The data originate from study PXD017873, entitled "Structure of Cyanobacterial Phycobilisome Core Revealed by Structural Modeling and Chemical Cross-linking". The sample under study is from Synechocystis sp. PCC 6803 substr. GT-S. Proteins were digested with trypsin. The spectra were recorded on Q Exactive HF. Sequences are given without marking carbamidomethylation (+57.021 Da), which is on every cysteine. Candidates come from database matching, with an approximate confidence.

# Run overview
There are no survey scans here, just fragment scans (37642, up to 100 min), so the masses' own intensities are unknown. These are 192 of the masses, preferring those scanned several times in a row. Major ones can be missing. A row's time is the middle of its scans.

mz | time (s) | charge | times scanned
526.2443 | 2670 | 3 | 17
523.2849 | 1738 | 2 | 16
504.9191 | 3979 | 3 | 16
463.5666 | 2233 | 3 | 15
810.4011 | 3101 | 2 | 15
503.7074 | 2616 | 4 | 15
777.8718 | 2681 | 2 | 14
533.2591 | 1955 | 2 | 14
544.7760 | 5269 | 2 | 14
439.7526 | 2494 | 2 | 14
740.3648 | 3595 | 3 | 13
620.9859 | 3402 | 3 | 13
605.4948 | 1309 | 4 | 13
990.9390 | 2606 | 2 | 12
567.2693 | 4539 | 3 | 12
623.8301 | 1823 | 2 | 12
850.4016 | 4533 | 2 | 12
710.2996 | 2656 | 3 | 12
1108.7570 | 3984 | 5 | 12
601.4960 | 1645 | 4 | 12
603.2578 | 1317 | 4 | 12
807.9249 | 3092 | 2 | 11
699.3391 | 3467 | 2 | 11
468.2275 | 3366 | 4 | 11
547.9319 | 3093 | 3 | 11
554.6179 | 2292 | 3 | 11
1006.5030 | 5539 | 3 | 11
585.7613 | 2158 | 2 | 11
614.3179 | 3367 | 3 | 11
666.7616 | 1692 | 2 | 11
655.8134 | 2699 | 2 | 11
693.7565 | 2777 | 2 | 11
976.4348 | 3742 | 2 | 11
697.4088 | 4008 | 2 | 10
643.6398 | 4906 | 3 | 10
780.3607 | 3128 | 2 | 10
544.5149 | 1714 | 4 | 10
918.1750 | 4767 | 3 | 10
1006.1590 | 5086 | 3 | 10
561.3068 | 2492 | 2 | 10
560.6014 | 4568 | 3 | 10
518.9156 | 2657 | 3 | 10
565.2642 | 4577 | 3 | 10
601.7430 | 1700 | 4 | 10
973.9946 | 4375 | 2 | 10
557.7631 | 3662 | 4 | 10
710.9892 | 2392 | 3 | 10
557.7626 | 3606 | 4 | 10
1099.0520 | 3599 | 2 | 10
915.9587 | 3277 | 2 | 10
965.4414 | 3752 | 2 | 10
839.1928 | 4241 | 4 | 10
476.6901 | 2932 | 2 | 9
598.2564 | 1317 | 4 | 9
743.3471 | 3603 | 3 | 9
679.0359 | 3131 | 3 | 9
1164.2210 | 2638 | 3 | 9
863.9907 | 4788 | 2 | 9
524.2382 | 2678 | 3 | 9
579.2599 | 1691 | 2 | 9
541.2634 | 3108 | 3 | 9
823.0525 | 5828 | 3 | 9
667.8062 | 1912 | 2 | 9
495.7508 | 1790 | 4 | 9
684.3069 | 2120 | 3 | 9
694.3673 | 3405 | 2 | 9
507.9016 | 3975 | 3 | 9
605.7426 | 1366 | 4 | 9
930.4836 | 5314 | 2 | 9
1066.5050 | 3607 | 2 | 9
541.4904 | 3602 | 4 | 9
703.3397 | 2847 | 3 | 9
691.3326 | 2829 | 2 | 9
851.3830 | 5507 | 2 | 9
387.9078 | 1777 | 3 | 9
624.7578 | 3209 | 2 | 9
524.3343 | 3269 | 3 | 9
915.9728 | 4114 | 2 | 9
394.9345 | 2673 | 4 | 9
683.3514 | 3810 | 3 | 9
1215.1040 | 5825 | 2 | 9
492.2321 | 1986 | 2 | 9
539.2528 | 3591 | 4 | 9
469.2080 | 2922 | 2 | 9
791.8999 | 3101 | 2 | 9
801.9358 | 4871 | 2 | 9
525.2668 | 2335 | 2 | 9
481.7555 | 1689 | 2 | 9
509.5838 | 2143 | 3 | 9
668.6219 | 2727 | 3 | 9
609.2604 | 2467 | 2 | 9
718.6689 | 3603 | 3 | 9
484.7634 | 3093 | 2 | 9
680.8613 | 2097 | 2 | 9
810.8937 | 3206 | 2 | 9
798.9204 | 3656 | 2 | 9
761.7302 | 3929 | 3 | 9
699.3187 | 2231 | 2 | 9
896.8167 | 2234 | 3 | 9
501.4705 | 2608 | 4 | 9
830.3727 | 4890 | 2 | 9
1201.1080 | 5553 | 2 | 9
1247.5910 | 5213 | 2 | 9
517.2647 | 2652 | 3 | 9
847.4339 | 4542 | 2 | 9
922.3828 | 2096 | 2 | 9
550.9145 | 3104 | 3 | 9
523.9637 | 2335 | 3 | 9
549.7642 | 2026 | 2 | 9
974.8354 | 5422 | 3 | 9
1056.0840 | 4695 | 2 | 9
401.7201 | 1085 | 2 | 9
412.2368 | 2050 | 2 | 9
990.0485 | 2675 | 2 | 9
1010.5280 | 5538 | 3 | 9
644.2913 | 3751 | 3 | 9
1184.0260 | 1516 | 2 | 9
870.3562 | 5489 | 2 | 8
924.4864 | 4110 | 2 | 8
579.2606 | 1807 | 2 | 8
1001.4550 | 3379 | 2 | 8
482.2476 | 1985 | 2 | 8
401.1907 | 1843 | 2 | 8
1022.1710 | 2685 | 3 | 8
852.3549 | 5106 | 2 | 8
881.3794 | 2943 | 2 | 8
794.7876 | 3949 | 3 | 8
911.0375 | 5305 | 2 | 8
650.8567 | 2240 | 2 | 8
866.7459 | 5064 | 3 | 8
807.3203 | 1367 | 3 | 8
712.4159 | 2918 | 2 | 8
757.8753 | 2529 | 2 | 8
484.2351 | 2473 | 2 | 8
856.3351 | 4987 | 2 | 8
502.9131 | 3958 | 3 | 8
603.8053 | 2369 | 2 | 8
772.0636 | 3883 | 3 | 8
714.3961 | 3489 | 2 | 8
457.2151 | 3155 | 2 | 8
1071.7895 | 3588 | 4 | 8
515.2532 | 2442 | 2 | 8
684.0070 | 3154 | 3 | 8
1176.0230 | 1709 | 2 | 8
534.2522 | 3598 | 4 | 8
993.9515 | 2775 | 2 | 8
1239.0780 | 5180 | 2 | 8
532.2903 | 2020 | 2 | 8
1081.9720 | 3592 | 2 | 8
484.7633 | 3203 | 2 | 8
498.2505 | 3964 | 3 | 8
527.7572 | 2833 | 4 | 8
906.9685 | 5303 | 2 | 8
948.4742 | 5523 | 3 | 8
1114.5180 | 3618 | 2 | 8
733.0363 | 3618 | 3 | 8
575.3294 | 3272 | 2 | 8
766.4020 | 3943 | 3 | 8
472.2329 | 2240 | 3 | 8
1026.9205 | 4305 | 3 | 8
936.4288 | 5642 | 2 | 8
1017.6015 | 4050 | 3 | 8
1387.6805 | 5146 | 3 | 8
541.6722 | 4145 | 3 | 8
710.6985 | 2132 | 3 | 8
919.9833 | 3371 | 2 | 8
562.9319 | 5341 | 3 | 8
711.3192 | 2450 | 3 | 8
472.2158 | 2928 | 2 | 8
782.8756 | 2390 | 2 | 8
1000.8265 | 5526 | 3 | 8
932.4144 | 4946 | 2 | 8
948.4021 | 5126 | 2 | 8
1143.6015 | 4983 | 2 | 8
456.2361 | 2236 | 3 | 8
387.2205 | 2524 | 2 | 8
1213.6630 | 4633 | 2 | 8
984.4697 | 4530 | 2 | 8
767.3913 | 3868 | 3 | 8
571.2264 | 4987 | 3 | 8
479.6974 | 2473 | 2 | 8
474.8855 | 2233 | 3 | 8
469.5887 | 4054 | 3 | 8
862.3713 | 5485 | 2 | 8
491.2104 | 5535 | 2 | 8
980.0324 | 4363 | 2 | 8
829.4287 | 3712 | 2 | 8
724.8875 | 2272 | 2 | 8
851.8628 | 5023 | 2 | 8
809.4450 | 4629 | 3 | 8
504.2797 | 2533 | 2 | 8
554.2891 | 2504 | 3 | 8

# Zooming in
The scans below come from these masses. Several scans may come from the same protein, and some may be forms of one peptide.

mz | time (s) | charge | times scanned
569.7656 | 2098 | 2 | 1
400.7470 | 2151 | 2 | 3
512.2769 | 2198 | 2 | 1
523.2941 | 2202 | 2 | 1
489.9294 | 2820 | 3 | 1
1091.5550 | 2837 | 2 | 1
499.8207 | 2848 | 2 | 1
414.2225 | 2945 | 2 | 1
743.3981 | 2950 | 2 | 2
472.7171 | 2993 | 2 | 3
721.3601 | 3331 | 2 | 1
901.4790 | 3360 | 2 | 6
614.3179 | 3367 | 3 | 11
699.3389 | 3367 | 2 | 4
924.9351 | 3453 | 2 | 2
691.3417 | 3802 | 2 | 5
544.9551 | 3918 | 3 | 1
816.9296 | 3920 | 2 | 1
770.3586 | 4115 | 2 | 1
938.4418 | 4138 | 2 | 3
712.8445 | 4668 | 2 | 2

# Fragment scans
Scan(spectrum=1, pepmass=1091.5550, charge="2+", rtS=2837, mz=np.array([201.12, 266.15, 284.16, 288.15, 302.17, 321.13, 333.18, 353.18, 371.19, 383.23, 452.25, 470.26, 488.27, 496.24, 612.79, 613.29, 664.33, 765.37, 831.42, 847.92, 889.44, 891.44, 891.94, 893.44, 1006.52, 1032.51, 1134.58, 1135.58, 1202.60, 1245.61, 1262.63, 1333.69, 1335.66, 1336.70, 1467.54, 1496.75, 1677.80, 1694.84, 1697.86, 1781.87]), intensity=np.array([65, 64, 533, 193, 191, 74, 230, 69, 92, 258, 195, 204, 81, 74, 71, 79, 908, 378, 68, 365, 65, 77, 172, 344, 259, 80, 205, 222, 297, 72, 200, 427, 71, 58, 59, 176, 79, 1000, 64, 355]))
Fragment assignments: b2 = 201.12 | b3-H2O = 284.16 | int TVS = 288.15 | b3 = 302.17 | y3 = 333.18 | b4-H2O = 383.23 | b5-H2O = 470.26 | b5 = 488.27 | y4 = 496.24 | y6 = 664.33 | y7 = 765.37 | b8-H2O = 831.42 | y15(2+) = 847.92 | y16(2+) = 891.44 | y8 = 893.44 | y9 = 1006.52 | y10 = 1134.58 | y11-NH3 = 1245.61 | y11 = 1262.63 | y12 = 1333.69 | y13 = 1496.75 | y15-NH3 = 1677.80 | y15 = 1694.84 | y16 = 1781.87
Proposed peptide: VTTVSPTYAQQIQTPAYGEK (confident)
Protein: Glycogen synthase 1 (glgA1, P74521)

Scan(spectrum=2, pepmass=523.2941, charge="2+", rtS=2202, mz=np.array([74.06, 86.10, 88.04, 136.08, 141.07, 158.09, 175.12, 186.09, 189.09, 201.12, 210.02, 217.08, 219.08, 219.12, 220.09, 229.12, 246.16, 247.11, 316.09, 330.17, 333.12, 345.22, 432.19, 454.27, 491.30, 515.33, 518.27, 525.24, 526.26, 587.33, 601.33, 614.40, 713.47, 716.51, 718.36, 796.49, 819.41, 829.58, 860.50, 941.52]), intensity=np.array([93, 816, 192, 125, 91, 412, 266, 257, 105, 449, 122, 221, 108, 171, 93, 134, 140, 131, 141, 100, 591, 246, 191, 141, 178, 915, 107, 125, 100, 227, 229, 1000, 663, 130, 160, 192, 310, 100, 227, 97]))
Fragment assignments: immonium L/I = 86.10 | a2 = 158.09 | y1 = 175.12 | b2 = 186.09 | int AM[Oxidation] = 219.08 | int M[Oxidation]V-CO = 219.12 | y2 = 246.16 | int M[Oxidation]V = 247.11 | b3-NH3 = 316.09 | b3 = 333.12 | y3 = 345.22 | b4 = 432.19 | precursor-CH4SO(2+) = 491.30 | y5 = 515.33 | y6 = 614.40 | y7 = 713.47 | y8 = 860.50
Proposed peptide: NAM[Oxidation]VVGIVAR (confident)
Protein: Glycogen synthase 1 (glgA1, P74521)

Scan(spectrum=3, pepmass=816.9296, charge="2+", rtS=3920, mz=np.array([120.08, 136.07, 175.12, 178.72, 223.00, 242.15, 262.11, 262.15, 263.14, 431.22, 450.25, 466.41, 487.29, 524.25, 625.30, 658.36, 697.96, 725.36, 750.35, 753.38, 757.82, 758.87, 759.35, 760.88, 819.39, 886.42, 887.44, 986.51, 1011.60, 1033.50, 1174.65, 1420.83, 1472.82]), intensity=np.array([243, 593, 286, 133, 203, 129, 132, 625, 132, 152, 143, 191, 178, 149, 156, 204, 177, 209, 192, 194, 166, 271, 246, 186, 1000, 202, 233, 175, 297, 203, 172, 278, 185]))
Fragment assignments: immonium F = 120.08 | immonium Y = 136.07 | y1 = 175.12 | y2 = 262.15 | b4 = 487.29 | y4 = 524.25 | y8 = 886.42 | y9 = 1033.50
Proposed peptide: IPLYLFGHPAFDSR (probable)
Protein: Glycogen synthase 1 (glgA1, P74521)

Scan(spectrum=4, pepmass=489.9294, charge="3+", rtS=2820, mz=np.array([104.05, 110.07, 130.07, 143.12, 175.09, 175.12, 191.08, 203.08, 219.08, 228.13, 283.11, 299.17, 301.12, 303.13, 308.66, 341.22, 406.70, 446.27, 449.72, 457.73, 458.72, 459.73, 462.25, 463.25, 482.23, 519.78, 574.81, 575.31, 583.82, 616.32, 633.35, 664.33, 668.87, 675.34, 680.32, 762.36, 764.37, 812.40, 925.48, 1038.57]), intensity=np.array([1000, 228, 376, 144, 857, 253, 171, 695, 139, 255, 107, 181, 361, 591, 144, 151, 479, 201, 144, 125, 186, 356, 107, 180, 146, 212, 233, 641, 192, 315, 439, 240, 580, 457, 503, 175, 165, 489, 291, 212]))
Fragment assignments: immonium M = 104.05 | immonium H = 110.07 | a2 = 175.09 | y1 = 175.12 | b2 = 203.08 | int VQ = 228.13 | int AVQ = 299.17 | int VQL = 341.22 | y7(2+) = 406.70 | y4 = 446.27 | y8(2+) = 463.25 | y9(2+) = 519.78 | y10-H2O(2+) = 574.81 | y10-NH3(2+) = 575.31 | y10(2+) = 583.82 | y11(2+) = 633.35 | y12(2+) = 668.87 | y6 = 675.34 | y7 = 812.40 | y8 = 925.48 | y9 = 1038.57
Proposed peptide: MAVQLLHNDALSR (confident)
Protein: Glycogen synthase 1 (glgA1, P74521)

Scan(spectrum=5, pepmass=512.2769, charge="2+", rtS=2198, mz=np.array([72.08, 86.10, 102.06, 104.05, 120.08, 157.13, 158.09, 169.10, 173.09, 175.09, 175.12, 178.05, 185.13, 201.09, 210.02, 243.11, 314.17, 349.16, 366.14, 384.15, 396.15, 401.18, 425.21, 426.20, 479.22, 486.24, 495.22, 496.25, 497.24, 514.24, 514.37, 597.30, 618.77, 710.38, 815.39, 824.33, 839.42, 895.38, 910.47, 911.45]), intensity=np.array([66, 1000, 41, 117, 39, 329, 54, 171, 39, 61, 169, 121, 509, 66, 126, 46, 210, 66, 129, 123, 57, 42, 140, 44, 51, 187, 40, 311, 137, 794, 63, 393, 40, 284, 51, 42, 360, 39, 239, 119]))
Fragment assignments: immonium L/I = 86.10 | immonium E = 102.06 | a2 = 157.13 | y1-NH3 = 158.09 | int TA = 173.09 | y1 = 175.12 | b2 = 185.13 | int AE = 201.09 | b3 = 314.17 | y3 = 425.21 | y4-NH3 = 479.22 | y4 = 496.25 | y5 = 597.30 | y6 = 710.38 | y7 = 839.42 | y8 = 910.47
Proposed peptide: IAELTASYR (confident)
Protein: Glycogen synthase 1 (glgA1, P74521)

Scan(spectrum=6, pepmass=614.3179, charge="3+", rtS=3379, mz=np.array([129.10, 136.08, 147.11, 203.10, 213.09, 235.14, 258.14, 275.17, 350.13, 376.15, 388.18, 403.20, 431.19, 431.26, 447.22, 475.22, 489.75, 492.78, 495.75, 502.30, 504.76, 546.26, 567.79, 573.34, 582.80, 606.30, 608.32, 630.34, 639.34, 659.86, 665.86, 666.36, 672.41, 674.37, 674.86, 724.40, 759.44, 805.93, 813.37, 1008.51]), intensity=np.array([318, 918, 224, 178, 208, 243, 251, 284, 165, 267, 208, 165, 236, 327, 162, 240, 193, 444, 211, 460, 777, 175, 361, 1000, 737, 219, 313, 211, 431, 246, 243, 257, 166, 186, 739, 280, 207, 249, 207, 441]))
Fragment assignments: none
Proposed peptide: not identified

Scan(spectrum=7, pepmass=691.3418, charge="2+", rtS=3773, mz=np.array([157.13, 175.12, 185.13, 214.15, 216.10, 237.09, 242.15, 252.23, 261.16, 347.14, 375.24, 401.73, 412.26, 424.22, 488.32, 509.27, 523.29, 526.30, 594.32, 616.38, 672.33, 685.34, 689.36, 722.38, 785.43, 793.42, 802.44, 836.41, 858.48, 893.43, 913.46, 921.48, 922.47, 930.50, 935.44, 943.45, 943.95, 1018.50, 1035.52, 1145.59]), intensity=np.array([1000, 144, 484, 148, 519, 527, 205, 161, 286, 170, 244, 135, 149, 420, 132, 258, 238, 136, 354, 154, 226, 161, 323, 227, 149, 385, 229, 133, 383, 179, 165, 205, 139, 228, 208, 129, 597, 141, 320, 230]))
Fragment assignments: y2 = 237.09 | y3-H2O = 347.14 | b4 = 412.26 | b5-NH3 = 509.27 | b5 = 526.30 | b6-NH3 = 672.33 | b6 = 689.36 | b7-NH3 = 785.43 | b7 = 802.44 | b8 = 930.50 | b10 = 1145.59
Proposed peptide: IGLQNYLQSQMS (confident)
Protein: Bacterial ferritin (bfrA, P24602)

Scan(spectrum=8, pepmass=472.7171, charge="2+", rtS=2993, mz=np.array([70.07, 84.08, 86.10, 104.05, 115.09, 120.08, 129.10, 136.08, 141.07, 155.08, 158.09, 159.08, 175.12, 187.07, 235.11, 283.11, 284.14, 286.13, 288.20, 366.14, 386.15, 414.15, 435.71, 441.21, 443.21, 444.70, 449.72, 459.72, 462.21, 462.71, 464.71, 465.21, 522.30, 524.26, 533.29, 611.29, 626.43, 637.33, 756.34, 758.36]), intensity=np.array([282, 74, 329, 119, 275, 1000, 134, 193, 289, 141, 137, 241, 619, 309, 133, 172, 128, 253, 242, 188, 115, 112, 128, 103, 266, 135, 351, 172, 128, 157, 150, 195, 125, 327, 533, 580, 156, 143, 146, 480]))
Fragment assignments: immonium F = 120.08 | immonium Y = 136.08 | y1-NH3 = 158.09 | a2 = 159.08 | y1 = 175.12 | b2 = 187.07 | y3 = 524.26 | y4 = 611.29 | y5 = 758.36
Proposed peptide: ADFSWYR (confident)
Protein: Glycogen synthase 1 (glgA1, P74521)

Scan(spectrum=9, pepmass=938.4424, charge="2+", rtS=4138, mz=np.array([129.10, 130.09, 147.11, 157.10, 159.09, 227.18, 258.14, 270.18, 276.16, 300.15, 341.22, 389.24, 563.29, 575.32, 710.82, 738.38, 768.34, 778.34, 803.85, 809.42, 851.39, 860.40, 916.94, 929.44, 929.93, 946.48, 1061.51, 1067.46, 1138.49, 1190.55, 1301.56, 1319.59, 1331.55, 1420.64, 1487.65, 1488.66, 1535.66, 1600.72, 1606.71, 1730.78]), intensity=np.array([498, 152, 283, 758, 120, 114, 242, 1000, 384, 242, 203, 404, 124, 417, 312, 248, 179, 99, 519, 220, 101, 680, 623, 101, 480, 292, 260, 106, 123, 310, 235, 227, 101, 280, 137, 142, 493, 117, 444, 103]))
Fragment assignments: a1 = 129.10 | y1-NH3 = 130.09 | y1 = 147.11 | b1 = 157.10 | immonium W = 159.09 | y2-H2O = 258.14 | b2 = 270.18 | y2 = 276.16 | int LAD = 300.15 | b3 = 341.22 | y3 = 389.24 | y4 = 575.32 | y11(2+) = 710.82 | y5 = 738.38 | y12(2+) = 768.34 | y13(2+) = 803.85 | y6 = 809.42 | y14-H2O(2+) = 851.39 | y14(2+) = 860.40 | precursor-H2O(2+) = 929.44 | precursor-NH3(2+) = 929.93 | y7 = 946.48 | y8 = 1061.51 | b9 = 1067.46 | b10 = 1138.49 | y9 = 1190.55 | b11 = 1301.56 | y10 = 1319.59 | y11 = 1420.64 | b12 = 1487.65 | b12 M+1 = 1488.66 | y12 = 1535.66 | b13 = 1600.72 | y13 = 1606.71
Proposed peptide: [Carbamyl]-ILADTEEDHAYWLEK (likely)
Protein: Bacterial ferritin (bfrA, P24602), if the peptide is right

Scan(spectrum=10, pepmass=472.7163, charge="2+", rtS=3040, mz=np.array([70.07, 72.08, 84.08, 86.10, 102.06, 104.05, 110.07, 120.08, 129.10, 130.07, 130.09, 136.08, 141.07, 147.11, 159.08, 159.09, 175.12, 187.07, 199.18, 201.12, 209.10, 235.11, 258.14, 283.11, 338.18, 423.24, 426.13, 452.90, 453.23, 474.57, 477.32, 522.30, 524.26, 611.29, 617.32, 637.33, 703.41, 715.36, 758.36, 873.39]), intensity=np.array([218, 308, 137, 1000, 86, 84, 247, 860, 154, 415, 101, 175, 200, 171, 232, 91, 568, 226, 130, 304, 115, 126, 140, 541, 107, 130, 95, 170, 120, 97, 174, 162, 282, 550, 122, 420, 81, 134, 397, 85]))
Same precursor as scan 8. The peaks in common include that scan's b2, y1, y3, y4 and y5.
Fragment assignments: immonium F = 120.08 | immonium Y = 136.08 | a2 = 159.08 | immonium W = 159.09 | y1 = 175.12 | b2 = 187.07 | y2 = 338.18 | y3 = 524.26 | y4 = 611.29 | y5 = 758.36 | y6 = 873.39
Proposed peptide: ADFSWYR (confident)
Protein: Glycogen synthase 1 (glgA1, P74521)

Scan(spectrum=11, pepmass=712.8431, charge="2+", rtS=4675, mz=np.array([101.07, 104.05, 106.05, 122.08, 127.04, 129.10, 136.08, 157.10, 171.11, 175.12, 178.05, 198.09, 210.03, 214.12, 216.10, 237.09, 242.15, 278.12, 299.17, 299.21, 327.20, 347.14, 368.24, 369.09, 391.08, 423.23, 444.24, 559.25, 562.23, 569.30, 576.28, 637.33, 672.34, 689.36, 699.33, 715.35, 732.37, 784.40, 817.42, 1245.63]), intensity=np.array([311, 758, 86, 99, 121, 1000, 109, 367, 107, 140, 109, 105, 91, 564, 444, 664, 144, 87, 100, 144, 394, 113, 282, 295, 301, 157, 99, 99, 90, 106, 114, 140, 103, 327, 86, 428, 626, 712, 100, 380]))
Relative to scan 7, the neutral mass is about 43.00 Da heavier. Recurring here: scan 7's y2. Moved by the same mass: scan 7's b5 to 569.30, b6 to 732.37.
Fragment assignments: immonium Q = 101.07 | immonium M = 104.05 | y1 = 106.05 | a1 = 129.10 | immonium Y = 136.08 | b1 = 157.10 | int GL = 171.11 | int QS-H2O = 198.09 | b2 = 214.12 | int QS = 216.10 | y2 = 237.09 | int LQ = 242.15 | int NY = 278.12 | int GLQ = 299.17 | a3 = 299.21 | b3 = 327.20 | y3-H2O = 347.14 | y5-H2O = 562.23 | b5 = 569.30 | b6-NH3 = 715.35 | b6 = 732.37
Proposed peptide: [Carbamyl]-IGLQNYLQSQMS (probable)
Protein: Bacterial ferritin (bfrA, P24602)

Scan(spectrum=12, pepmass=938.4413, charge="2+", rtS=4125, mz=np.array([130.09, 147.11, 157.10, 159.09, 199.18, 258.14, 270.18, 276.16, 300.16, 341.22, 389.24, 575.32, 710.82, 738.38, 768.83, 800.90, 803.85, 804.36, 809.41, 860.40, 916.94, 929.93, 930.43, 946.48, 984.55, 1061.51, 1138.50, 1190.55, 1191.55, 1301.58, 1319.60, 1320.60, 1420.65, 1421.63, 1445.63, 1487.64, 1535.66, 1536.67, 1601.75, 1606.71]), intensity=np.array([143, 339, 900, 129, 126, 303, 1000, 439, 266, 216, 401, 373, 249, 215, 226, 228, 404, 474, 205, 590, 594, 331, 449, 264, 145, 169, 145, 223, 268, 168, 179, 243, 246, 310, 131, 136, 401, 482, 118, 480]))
Fragment assignments: y1-NH3 = 130.09 | y1 = 147.11 | b1 = 157.10 | immonium W = 159.09 | y2-H2O = 258.14 | b2 = 270.18 | y2 = 276.16 | int LAD = 300.16 | b3 = 341.22 | y3 = 389.24 | y4 = 575.32 | y11(2+) = 710.82 | y5 = 738.38 | y13(2+) = 803.85 | y13(2+) M+1 = 804.36 | y6 = 809.41 | y14(2+) = 860.40 | precursor-NH3(2+) = 929.93 | precursor-NH3(2+) M+1 = 930.43 | y7 = 946.48 | y8 = 1061.51 | b10 = 1138.50 | y9 = 1190.55 | y9 M+1 = 1191.55 | y11 = 1420.65 | b12 = 1487.64 | y12 = 1535.66 | y12 M+1 = 1536.67 | y13 = 1606.71
Proposed peptide: [Carbamyl]-ILADTEEDHAYWLEK (likely)
Protein: Bacterial ferritin (bfrA, P24602), if the peptide is right

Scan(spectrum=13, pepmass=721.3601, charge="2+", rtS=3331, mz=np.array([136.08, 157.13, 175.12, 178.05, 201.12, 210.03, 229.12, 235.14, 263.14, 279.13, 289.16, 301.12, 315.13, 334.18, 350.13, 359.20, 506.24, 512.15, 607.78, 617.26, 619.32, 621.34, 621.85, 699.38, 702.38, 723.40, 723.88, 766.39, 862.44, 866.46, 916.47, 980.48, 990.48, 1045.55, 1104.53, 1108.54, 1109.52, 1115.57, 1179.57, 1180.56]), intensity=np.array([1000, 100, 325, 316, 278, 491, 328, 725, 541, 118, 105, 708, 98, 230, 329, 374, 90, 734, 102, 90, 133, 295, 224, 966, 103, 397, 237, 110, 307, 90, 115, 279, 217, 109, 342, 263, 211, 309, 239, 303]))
Fragment assignments: immonium Y = 136.08 | y1 = 175.12 | a2 = 235.14 | b2 = 263.14 | int AGAD = 315.13 | b3 = 334.18 | y3 = 359.20 | y4 = 506.24 | y5 = 619.32 | y6 = 766.39 | y8 = 980.48 | y10 = 1108.54 | y11 = 1179.57 | b11 = 1180.56
Proposed peptide: VYAGADVFLM[Oxidation]PSR (confident)
Protein: Glycogen synthase 1 (glgA1, P74521)

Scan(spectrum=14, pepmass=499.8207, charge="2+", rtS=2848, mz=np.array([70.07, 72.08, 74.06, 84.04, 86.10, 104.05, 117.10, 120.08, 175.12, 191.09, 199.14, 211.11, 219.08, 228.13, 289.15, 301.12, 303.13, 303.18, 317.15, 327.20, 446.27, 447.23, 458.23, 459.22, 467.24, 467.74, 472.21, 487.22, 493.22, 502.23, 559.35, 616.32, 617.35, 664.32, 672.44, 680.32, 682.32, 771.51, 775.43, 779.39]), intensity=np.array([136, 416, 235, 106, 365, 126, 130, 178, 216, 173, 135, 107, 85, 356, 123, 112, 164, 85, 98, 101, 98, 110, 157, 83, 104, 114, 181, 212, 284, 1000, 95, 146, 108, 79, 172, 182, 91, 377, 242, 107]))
Fragment assignments: immonium V = 72.08 | immonium T = 74.06 | immonium Q-NH3 = 84.04 | immonium L/I = 86.10 | y1 = 175.12 | b2-NH3 = 211.11 | b2 = 228.13 | b3 = 327.20 | y4 = 446.27 | y5 = 559.35 | y6 = 672.44 | y7 = 771.51
Proposed peptide: VQVLLVATR (confident)
Protein: Membrane protein (pilM, P74186)

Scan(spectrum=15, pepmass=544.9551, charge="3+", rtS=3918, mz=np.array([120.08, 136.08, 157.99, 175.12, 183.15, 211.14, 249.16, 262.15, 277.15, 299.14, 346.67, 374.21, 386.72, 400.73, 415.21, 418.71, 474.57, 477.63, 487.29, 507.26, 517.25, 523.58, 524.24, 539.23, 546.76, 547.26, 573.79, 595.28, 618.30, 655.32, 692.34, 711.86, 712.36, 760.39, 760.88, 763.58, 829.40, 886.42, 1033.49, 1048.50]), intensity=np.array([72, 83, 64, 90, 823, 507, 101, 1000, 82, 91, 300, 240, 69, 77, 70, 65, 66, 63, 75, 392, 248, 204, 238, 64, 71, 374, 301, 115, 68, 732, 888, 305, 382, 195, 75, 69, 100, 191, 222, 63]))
Same neutral mass as scan 3, at another charge and at about the same time. The peaks in common include scan 3's b4, y1, y2, y4, y8 and y9.
Fragment assignments: immonium F = 120.08 | immonium Y = 136.08 | y1 = 175.12 | a2 = 183.15 | b2 = 211.14 | int LY-CO = 249.16 | y2 = 262.15 | int LY = 277.15 | y6(2+) = 346.67 | int PLY = 374.21 | y7(2+) = 415.21 | b4 = 487.29 | y13(3+) = 507.26 | y9(2+) = 517.25 | y4 = 524.24 | y10(2+) = 573.79 | y5 = 595.28 | y11(2+) = 655.32 | y6 = 692.34 | y12(2+) = 711.86 | y12(2+) M+1 = 712.36 | y13(2+) = 760.39 | y7 = 829.40 | y8 = 886.42 | y9 = 1033.49
Proposed peptide: IPLYLFGHPAFDSR (confident)
Protein: Glycogen synthase 1 (glgA1, P74521)

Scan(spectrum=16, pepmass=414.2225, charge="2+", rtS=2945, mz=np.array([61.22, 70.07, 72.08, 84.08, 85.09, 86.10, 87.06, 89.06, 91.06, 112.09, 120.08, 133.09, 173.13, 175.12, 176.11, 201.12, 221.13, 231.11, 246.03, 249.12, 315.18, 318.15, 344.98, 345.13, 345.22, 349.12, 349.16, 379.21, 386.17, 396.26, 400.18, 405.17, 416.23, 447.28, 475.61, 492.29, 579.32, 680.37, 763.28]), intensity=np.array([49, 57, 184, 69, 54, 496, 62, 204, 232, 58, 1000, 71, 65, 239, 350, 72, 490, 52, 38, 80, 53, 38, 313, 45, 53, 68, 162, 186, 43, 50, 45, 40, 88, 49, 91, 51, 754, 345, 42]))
Fragment assignments: immonium L/I = 86.10 | immonium R-NH3 = 112.09 | immonium F = 120.08 | int SL-CO = 173.13 | y1 = 175.12 | int SL = 201.12 | a2 = 221.13 | b2-H2O = 231.11 | b2 = 249.12 | b3-H2O = 318.15 | y3 = 379.21 | y4 = 492.29 | y5 = 579.32 | y6 = 680.37
Proposed peptide: FTSLFGR (confident)
Protein: Membrane protein (pilM, P74186)

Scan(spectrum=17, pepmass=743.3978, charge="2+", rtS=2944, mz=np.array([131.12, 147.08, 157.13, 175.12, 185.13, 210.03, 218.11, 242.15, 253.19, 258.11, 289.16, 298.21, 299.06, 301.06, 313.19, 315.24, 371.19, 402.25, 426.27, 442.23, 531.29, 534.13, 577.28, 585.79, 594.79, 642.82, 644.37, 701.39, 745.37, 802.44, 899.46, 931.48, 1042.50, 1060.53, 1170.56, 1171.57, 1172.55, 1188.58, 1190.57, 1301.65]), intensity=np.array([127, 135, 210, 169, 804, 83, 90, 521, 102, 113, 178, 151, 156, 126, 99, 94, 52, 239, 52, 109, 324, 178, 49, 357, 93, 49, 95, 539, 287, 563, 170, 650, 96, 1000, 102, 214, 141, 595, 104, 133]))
Fragment assignments: a2 = 157.13 | y1 = 175.12 | b2 = 185.13 | int IQ = 242.15 | int QE = 258.11 | y2 = 289.16 | b3 = 298.21 | int AIQ = 313.19 | int IQE = 371.19 | y3 = 402.25 | b4 = 426.27 | int AIQE = 442.23 | y4 = 531.29 | y10-H2O(2+) = 585.79 | y10(2+) = 594.79 | y11-NH3(2+) = 642.82 | y5 = 644.37 | y6 = 701.39 | y7 = 802.44 | y8 = 931.48 | y9 = 1060.53 | y10-NH3 = 1171.57 | y10 = 1188.58
Proposed peptide: IAIQEETGLEINR (confident)
Protein: Glycogen synthase 1 (glgA1, P74521)

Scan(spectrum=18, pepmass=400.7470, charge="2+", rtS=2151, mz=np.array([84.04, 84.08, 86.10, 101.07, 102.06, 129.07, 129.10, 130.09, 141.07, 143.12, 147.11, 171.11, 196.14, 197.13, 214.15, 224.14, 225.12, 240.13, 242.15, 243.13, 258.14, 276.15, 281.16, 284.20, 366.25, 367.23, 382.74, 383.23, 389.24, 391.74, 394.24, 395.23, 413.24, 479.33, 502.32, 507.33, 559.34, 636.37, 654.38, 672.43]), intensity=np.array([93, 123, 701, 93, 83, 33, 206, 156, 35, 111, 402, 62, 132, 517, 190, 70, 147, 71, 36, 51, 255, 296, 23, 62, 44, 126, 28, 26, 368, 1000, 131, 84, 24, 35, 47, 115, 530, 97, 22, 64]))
Fragment assignments: immonium E-H2O = 84.04 | immonium K-NH3 = 84.08 | immonium L/I = 86.10 | a1 = 101.07 | immonium E = 102.06 | y1-H2O = 129.10 | y1-NH3 = 130.09 | int LG-CO = 143.12 | y1 = 147.11 | int LG = 171.11 | a2 = 214.15 | b2-H2O = 224.14 | b2-NH3 = 225.12 | b2 = 242.15 | int IE = 243.13 | y2-H2O = 258.14 | y2 = 276.15 | b3-H2O = 281.16 | int LGL = 284.20 | y3 = 389.24 | precursor-H2O(2+) = 391.74 | b4-H2O = 394.24 | b4-NH3 = 395.23 | int GLIE = 413.24 | y4 = 502.32 | b5-H2O = 507.33 | y5 = 559.34 | b6-H2O = 636.37 | b6 = 654.38 | y6 = 672.43
Proposed peptide: QLGLIEK (confident)
Protein: Bacterial ferritin (bfrA, P24602)

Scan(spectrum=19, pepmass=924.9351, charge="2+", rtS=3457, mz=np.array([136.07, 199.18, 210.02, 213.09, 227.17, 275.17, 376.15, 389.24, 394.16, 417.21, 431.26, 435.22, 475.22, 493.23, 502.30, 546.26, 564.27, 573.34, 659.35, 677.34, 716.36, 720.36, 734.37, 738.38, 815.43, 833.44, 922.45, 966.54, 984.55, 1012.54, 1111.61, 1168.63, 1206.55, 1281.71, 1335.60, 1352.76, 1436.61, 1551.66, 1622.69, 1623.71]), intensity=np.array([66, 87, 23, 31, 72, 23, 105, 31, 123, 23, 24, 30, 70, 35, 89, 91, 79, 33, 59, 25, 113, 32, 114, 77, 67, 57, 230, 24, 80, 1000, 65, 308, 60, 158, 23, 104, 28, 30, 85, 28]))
Fragment assignments: immonium Y = 136.07 | a2 = 199.18 | b2 = 227.17 | y3 = 389.24 | y5 = 738.38 | y9 = 1206.55 | y10 = 1335.60 | y11 = 1436.61 | y12 = 1551.66 | y13 = 1622.69
Proposed peptide: ILADTEEDH[Oxidation]AYWLEK (possible); ILADTEEDHAYW[Oxidation]LEK (unlikely)
Positional isomers that this scan does not fully resolve.
Protein: Bacterial ferritin (bfrA, P24602), if the peptide is right

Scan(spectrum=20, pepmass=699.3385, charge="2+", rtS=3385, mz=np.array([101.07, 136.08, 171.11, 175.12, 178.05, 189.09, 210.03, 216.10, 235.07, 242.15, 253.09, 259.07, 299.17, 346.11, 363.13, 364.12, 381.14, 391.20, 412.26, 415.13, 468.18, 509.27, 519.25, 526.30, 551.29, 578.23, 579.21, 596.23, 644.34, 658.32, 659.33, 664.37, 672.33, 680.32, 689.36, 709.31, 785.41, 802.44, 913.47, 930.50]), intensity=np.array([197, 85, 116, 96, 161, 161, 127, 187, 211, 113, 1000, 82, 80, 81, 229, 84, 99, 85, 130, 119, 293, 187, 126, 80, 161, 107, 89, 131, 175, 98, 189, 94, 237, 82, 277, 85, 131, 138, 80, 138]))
Against scan 7, this peptide measures about 15.99 Da heavier. The peaks in common include scan 7's b4, b5, b6, b7 and b8. Shifted by that mass: scan 7's y2 to 253.09.
Fragment assignments: immonium Q = 101.07 | immonium Y = 136.08 | b2 = 171.11 | y2-CH4SO = 189.09 | int QS = 216.10 | y2-H2O = 235.07 | int LQ = 242.15 | y2 = 253.09 | int GLQ = 299.17 | y3-H2O = 363.13 | y3-NH3 = 364.12 | y3 = 381.14 | int NYL = 391.20 | b4 = 412.26 | y4 = 468.18 | b5-NH3 = 509.27 | int LQNY = 519.25 | b5 = 526.30 | y5-H2O = 578.23 | y5-NH3 = 579.21 | y5 = 596.23 | b6-NH3 = 672.33 | b6 = 689.36 | y6 = 709.31 | b7-NH3 = 785.41 | b7 = 802.44 | b8-NH3 = 913.47 | b8 = 930.50
Proposed peptide: IGLQNYLQSQM[Oxidation]S (confident)
Protein: Bacterial ferritin (bfrA, P24602)

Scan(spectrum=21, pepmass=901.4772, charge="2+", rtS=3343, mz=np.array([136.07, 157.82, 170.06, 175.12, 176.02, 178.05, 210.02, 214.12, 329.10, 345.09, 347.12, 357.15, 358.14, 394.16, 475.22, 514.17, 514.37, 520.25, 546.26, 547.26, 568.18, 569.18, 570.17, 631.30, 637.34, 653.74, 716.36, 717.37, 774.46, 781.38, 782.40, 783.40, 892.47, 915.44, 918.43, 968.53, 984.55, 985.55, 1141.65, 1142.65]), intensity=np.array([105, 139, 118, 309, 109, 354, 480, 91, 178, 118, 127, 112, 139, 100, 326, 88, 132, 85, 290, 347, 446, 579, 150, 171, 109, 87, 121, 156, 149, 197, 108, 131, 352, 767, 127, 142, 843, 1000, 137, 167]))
Fragment assignments: none
Proposed peptide: no peptide assigned

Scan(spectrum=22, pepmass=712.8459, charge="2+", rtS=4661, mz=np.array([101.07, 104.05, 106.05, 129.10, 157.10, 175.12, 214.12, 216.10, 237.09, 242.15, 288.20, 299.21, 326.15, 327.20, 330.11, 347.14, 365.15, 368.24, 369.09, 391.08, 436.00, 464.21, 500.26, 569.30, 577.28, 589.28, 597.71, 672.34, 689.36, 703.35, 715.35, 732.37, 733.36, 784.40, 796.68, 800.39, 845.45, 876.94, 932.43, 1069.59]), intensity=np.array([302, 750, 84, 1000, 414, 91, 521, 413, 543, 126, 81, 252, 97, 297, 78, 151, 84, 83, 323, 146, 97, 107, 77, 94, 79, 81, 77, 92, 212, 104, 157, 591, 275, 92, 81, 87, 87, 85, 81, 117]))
Same precursor as scan 11 and at about the same time. Recurring here: that scan's b1, b2, b3, b5, b6, y1 and y2.
Fragment assignments: immonium Q = 101.07 | immonium M = 104.05 | y1 = 106.05 | a1 = 129.10 | b1 = 157.10 | b2 = 214.12 | int QS = 216.10 | y2 = 237.09 | int LQ = 242.15 | a3 = 299.21 | b3 = 327.20 | y3-H2O = 347.14 | y3 = 365.15 | b5 = 569.30 | b6 = 732.37 | b7 = 845.45
Proposed peptide: [Carbamyl]-IGLQNYLQSQMS (probable)
Protein: Bacterial ferritin (bfrA, P24602)

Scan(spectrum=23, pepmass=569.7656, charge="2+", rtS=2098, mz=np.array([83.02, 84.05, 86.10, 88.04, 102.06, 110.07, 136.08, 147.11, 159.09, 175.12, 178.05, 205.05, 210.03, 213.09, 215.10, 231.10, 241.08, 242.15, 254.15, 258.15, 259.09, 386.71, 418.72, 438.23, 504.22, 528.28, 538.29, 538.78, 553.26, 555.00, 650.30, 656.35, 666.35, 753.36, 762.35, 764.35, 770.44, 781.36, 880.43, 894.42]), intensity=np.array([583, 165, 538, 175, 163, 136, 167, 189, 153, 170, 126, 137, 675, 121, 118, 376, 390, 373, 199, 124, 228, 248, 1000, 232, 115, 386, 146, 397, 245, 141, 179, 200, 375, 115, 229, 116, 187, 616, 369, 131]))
Fragment assignments: immonium E-H2O = 84.05 | immonium L/I = 86.10 | immonium D = 88.04 | a1 = 102.06 | immonium Y = 136.08 | y1 = 147.11 | a2 = 231.10 | b2-H2O = 241.08 | y2-NH3 = 258.15 | b2 = 259.09 | y3 = 438.23 | y4 = 553.26 | y5 = 666.35 | y6-NH3 = 764.35 | y6 = 781.36 | y7 = 880.43
Proposed peptide: EEVDLDYQK (confident)
Protein: Membrane protein (pilM, P74186)

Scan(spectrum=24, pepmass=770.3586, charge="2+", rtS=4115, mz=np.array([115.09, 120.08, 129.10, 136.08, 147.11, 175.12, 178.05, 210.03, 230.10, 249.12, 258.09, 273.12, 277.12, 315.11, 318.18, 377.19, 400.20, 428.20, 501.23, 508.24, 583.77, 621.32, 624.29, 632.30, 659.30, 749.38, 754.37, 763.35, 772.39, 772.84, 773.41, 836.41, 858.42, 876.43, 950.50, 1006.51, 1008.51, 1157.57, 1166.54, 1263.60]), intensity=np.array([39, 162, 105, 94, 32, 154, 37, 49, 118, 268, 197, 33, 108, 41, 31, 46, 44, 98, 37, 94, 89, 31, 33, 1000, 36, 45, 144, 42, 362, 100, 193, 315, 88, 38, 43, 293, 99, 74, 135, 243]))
Fragment assignments: immonium F = 120.08 | y1 = 175.12 | int PC-CO = 230.10 | a2 = 249.12 | int PC = 258.09 | b2 = 277.12 | int PCG = 315.11 | y3 = 377.19 | int PCGL = 428.20 | y4 = 508.24 | y10(2+) = 583.77 | y5 = 621.32 | y11(2+) = 632.30 | y6 = 749.38 | y7 = 836.41 | y9 = 1006.51 | y10 = 1166.54 | y11 = 1263.60
Proposed peptide: FEPCGLSQLMAMR (confident)
Protein: Glycogen synthase 1 (glgA1, P74521)

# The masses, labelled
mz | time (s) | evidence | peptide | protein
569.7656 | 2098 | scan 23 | EEVDLDYQK | pilM
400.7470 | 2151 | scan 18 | QLGLIEK | bfrA
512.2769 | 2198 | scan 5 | IAELTASYR | glgA1
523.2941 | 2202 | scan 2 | NAM[Oxidation]VVGIVAR | glgA1
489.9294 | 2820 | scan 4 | MAVQLLHNDALSR | glgA1
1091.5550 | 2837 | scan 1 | VTTVSPTYAQQIQTPAYGEK | glgA1
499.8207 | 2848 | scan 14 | VQVLLVATR | pilM
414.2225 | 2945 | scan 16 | FTSLFGR | pilM
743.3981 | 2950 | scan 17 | IAIQEETGLEINR | glgA1
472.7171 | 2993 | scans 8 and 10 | ADFSWYR | glgA1
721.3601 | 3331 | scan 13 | VYAGADVFLM[Oxidation]PSR | glgA1
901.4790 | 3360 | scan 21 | unlabelled | -
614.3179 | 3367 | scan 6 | unlabelled | -
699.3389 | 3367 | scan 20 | IGLQNYLQSQM[Oxidation]S | bfrA
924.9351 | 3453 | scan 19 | ILADTEEDH[Oxidation]AYWLEK (uncertain) | bfrA, if the peptide is right
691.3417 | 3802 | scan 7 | IGLQNYLQSQMS | bfrA
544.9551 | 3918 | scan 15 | IPLYLFGHPAFDSR | glgA1
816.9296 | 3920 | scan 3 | IPLYLFGHPAFDSR | glgA1
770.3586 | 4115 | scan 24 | FEPCGLSQLMAMR | glgA1
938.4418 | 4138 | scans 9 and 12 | [Carbamyl]-ILADTEEDHAYWLEK (uncertain) | bfrA, if the peptide is right
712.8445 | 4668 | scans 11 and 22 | [Carbamyl]-IGLQNYLQSQMS | bfrA

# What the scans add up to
- Scans 1, 2, 3, 4, 5, 8, 10, 13, 15, 17 and 24: 9 peptides of Glycogen synthase 1 (glgA1, P74521). These scans cover residues 80-93, 190-209, 258-280, 330-342, 344-369, 436-442 and 469-477 of its 477 residues.
- Scans 7, 11, 18, 20 and 22: 2 peptides of Bacterial ferritin (bfrA, P24602). These scans cover residues 138-156 of its 156 residues. Scans 9, 12 and 19 may belong here too.
- Scans 14, 16 and 23: 3 peptides of Membrane protein (pilM, P74186). These scans cover residues 5-11, 124-132 and 145-153 of its 367 residues.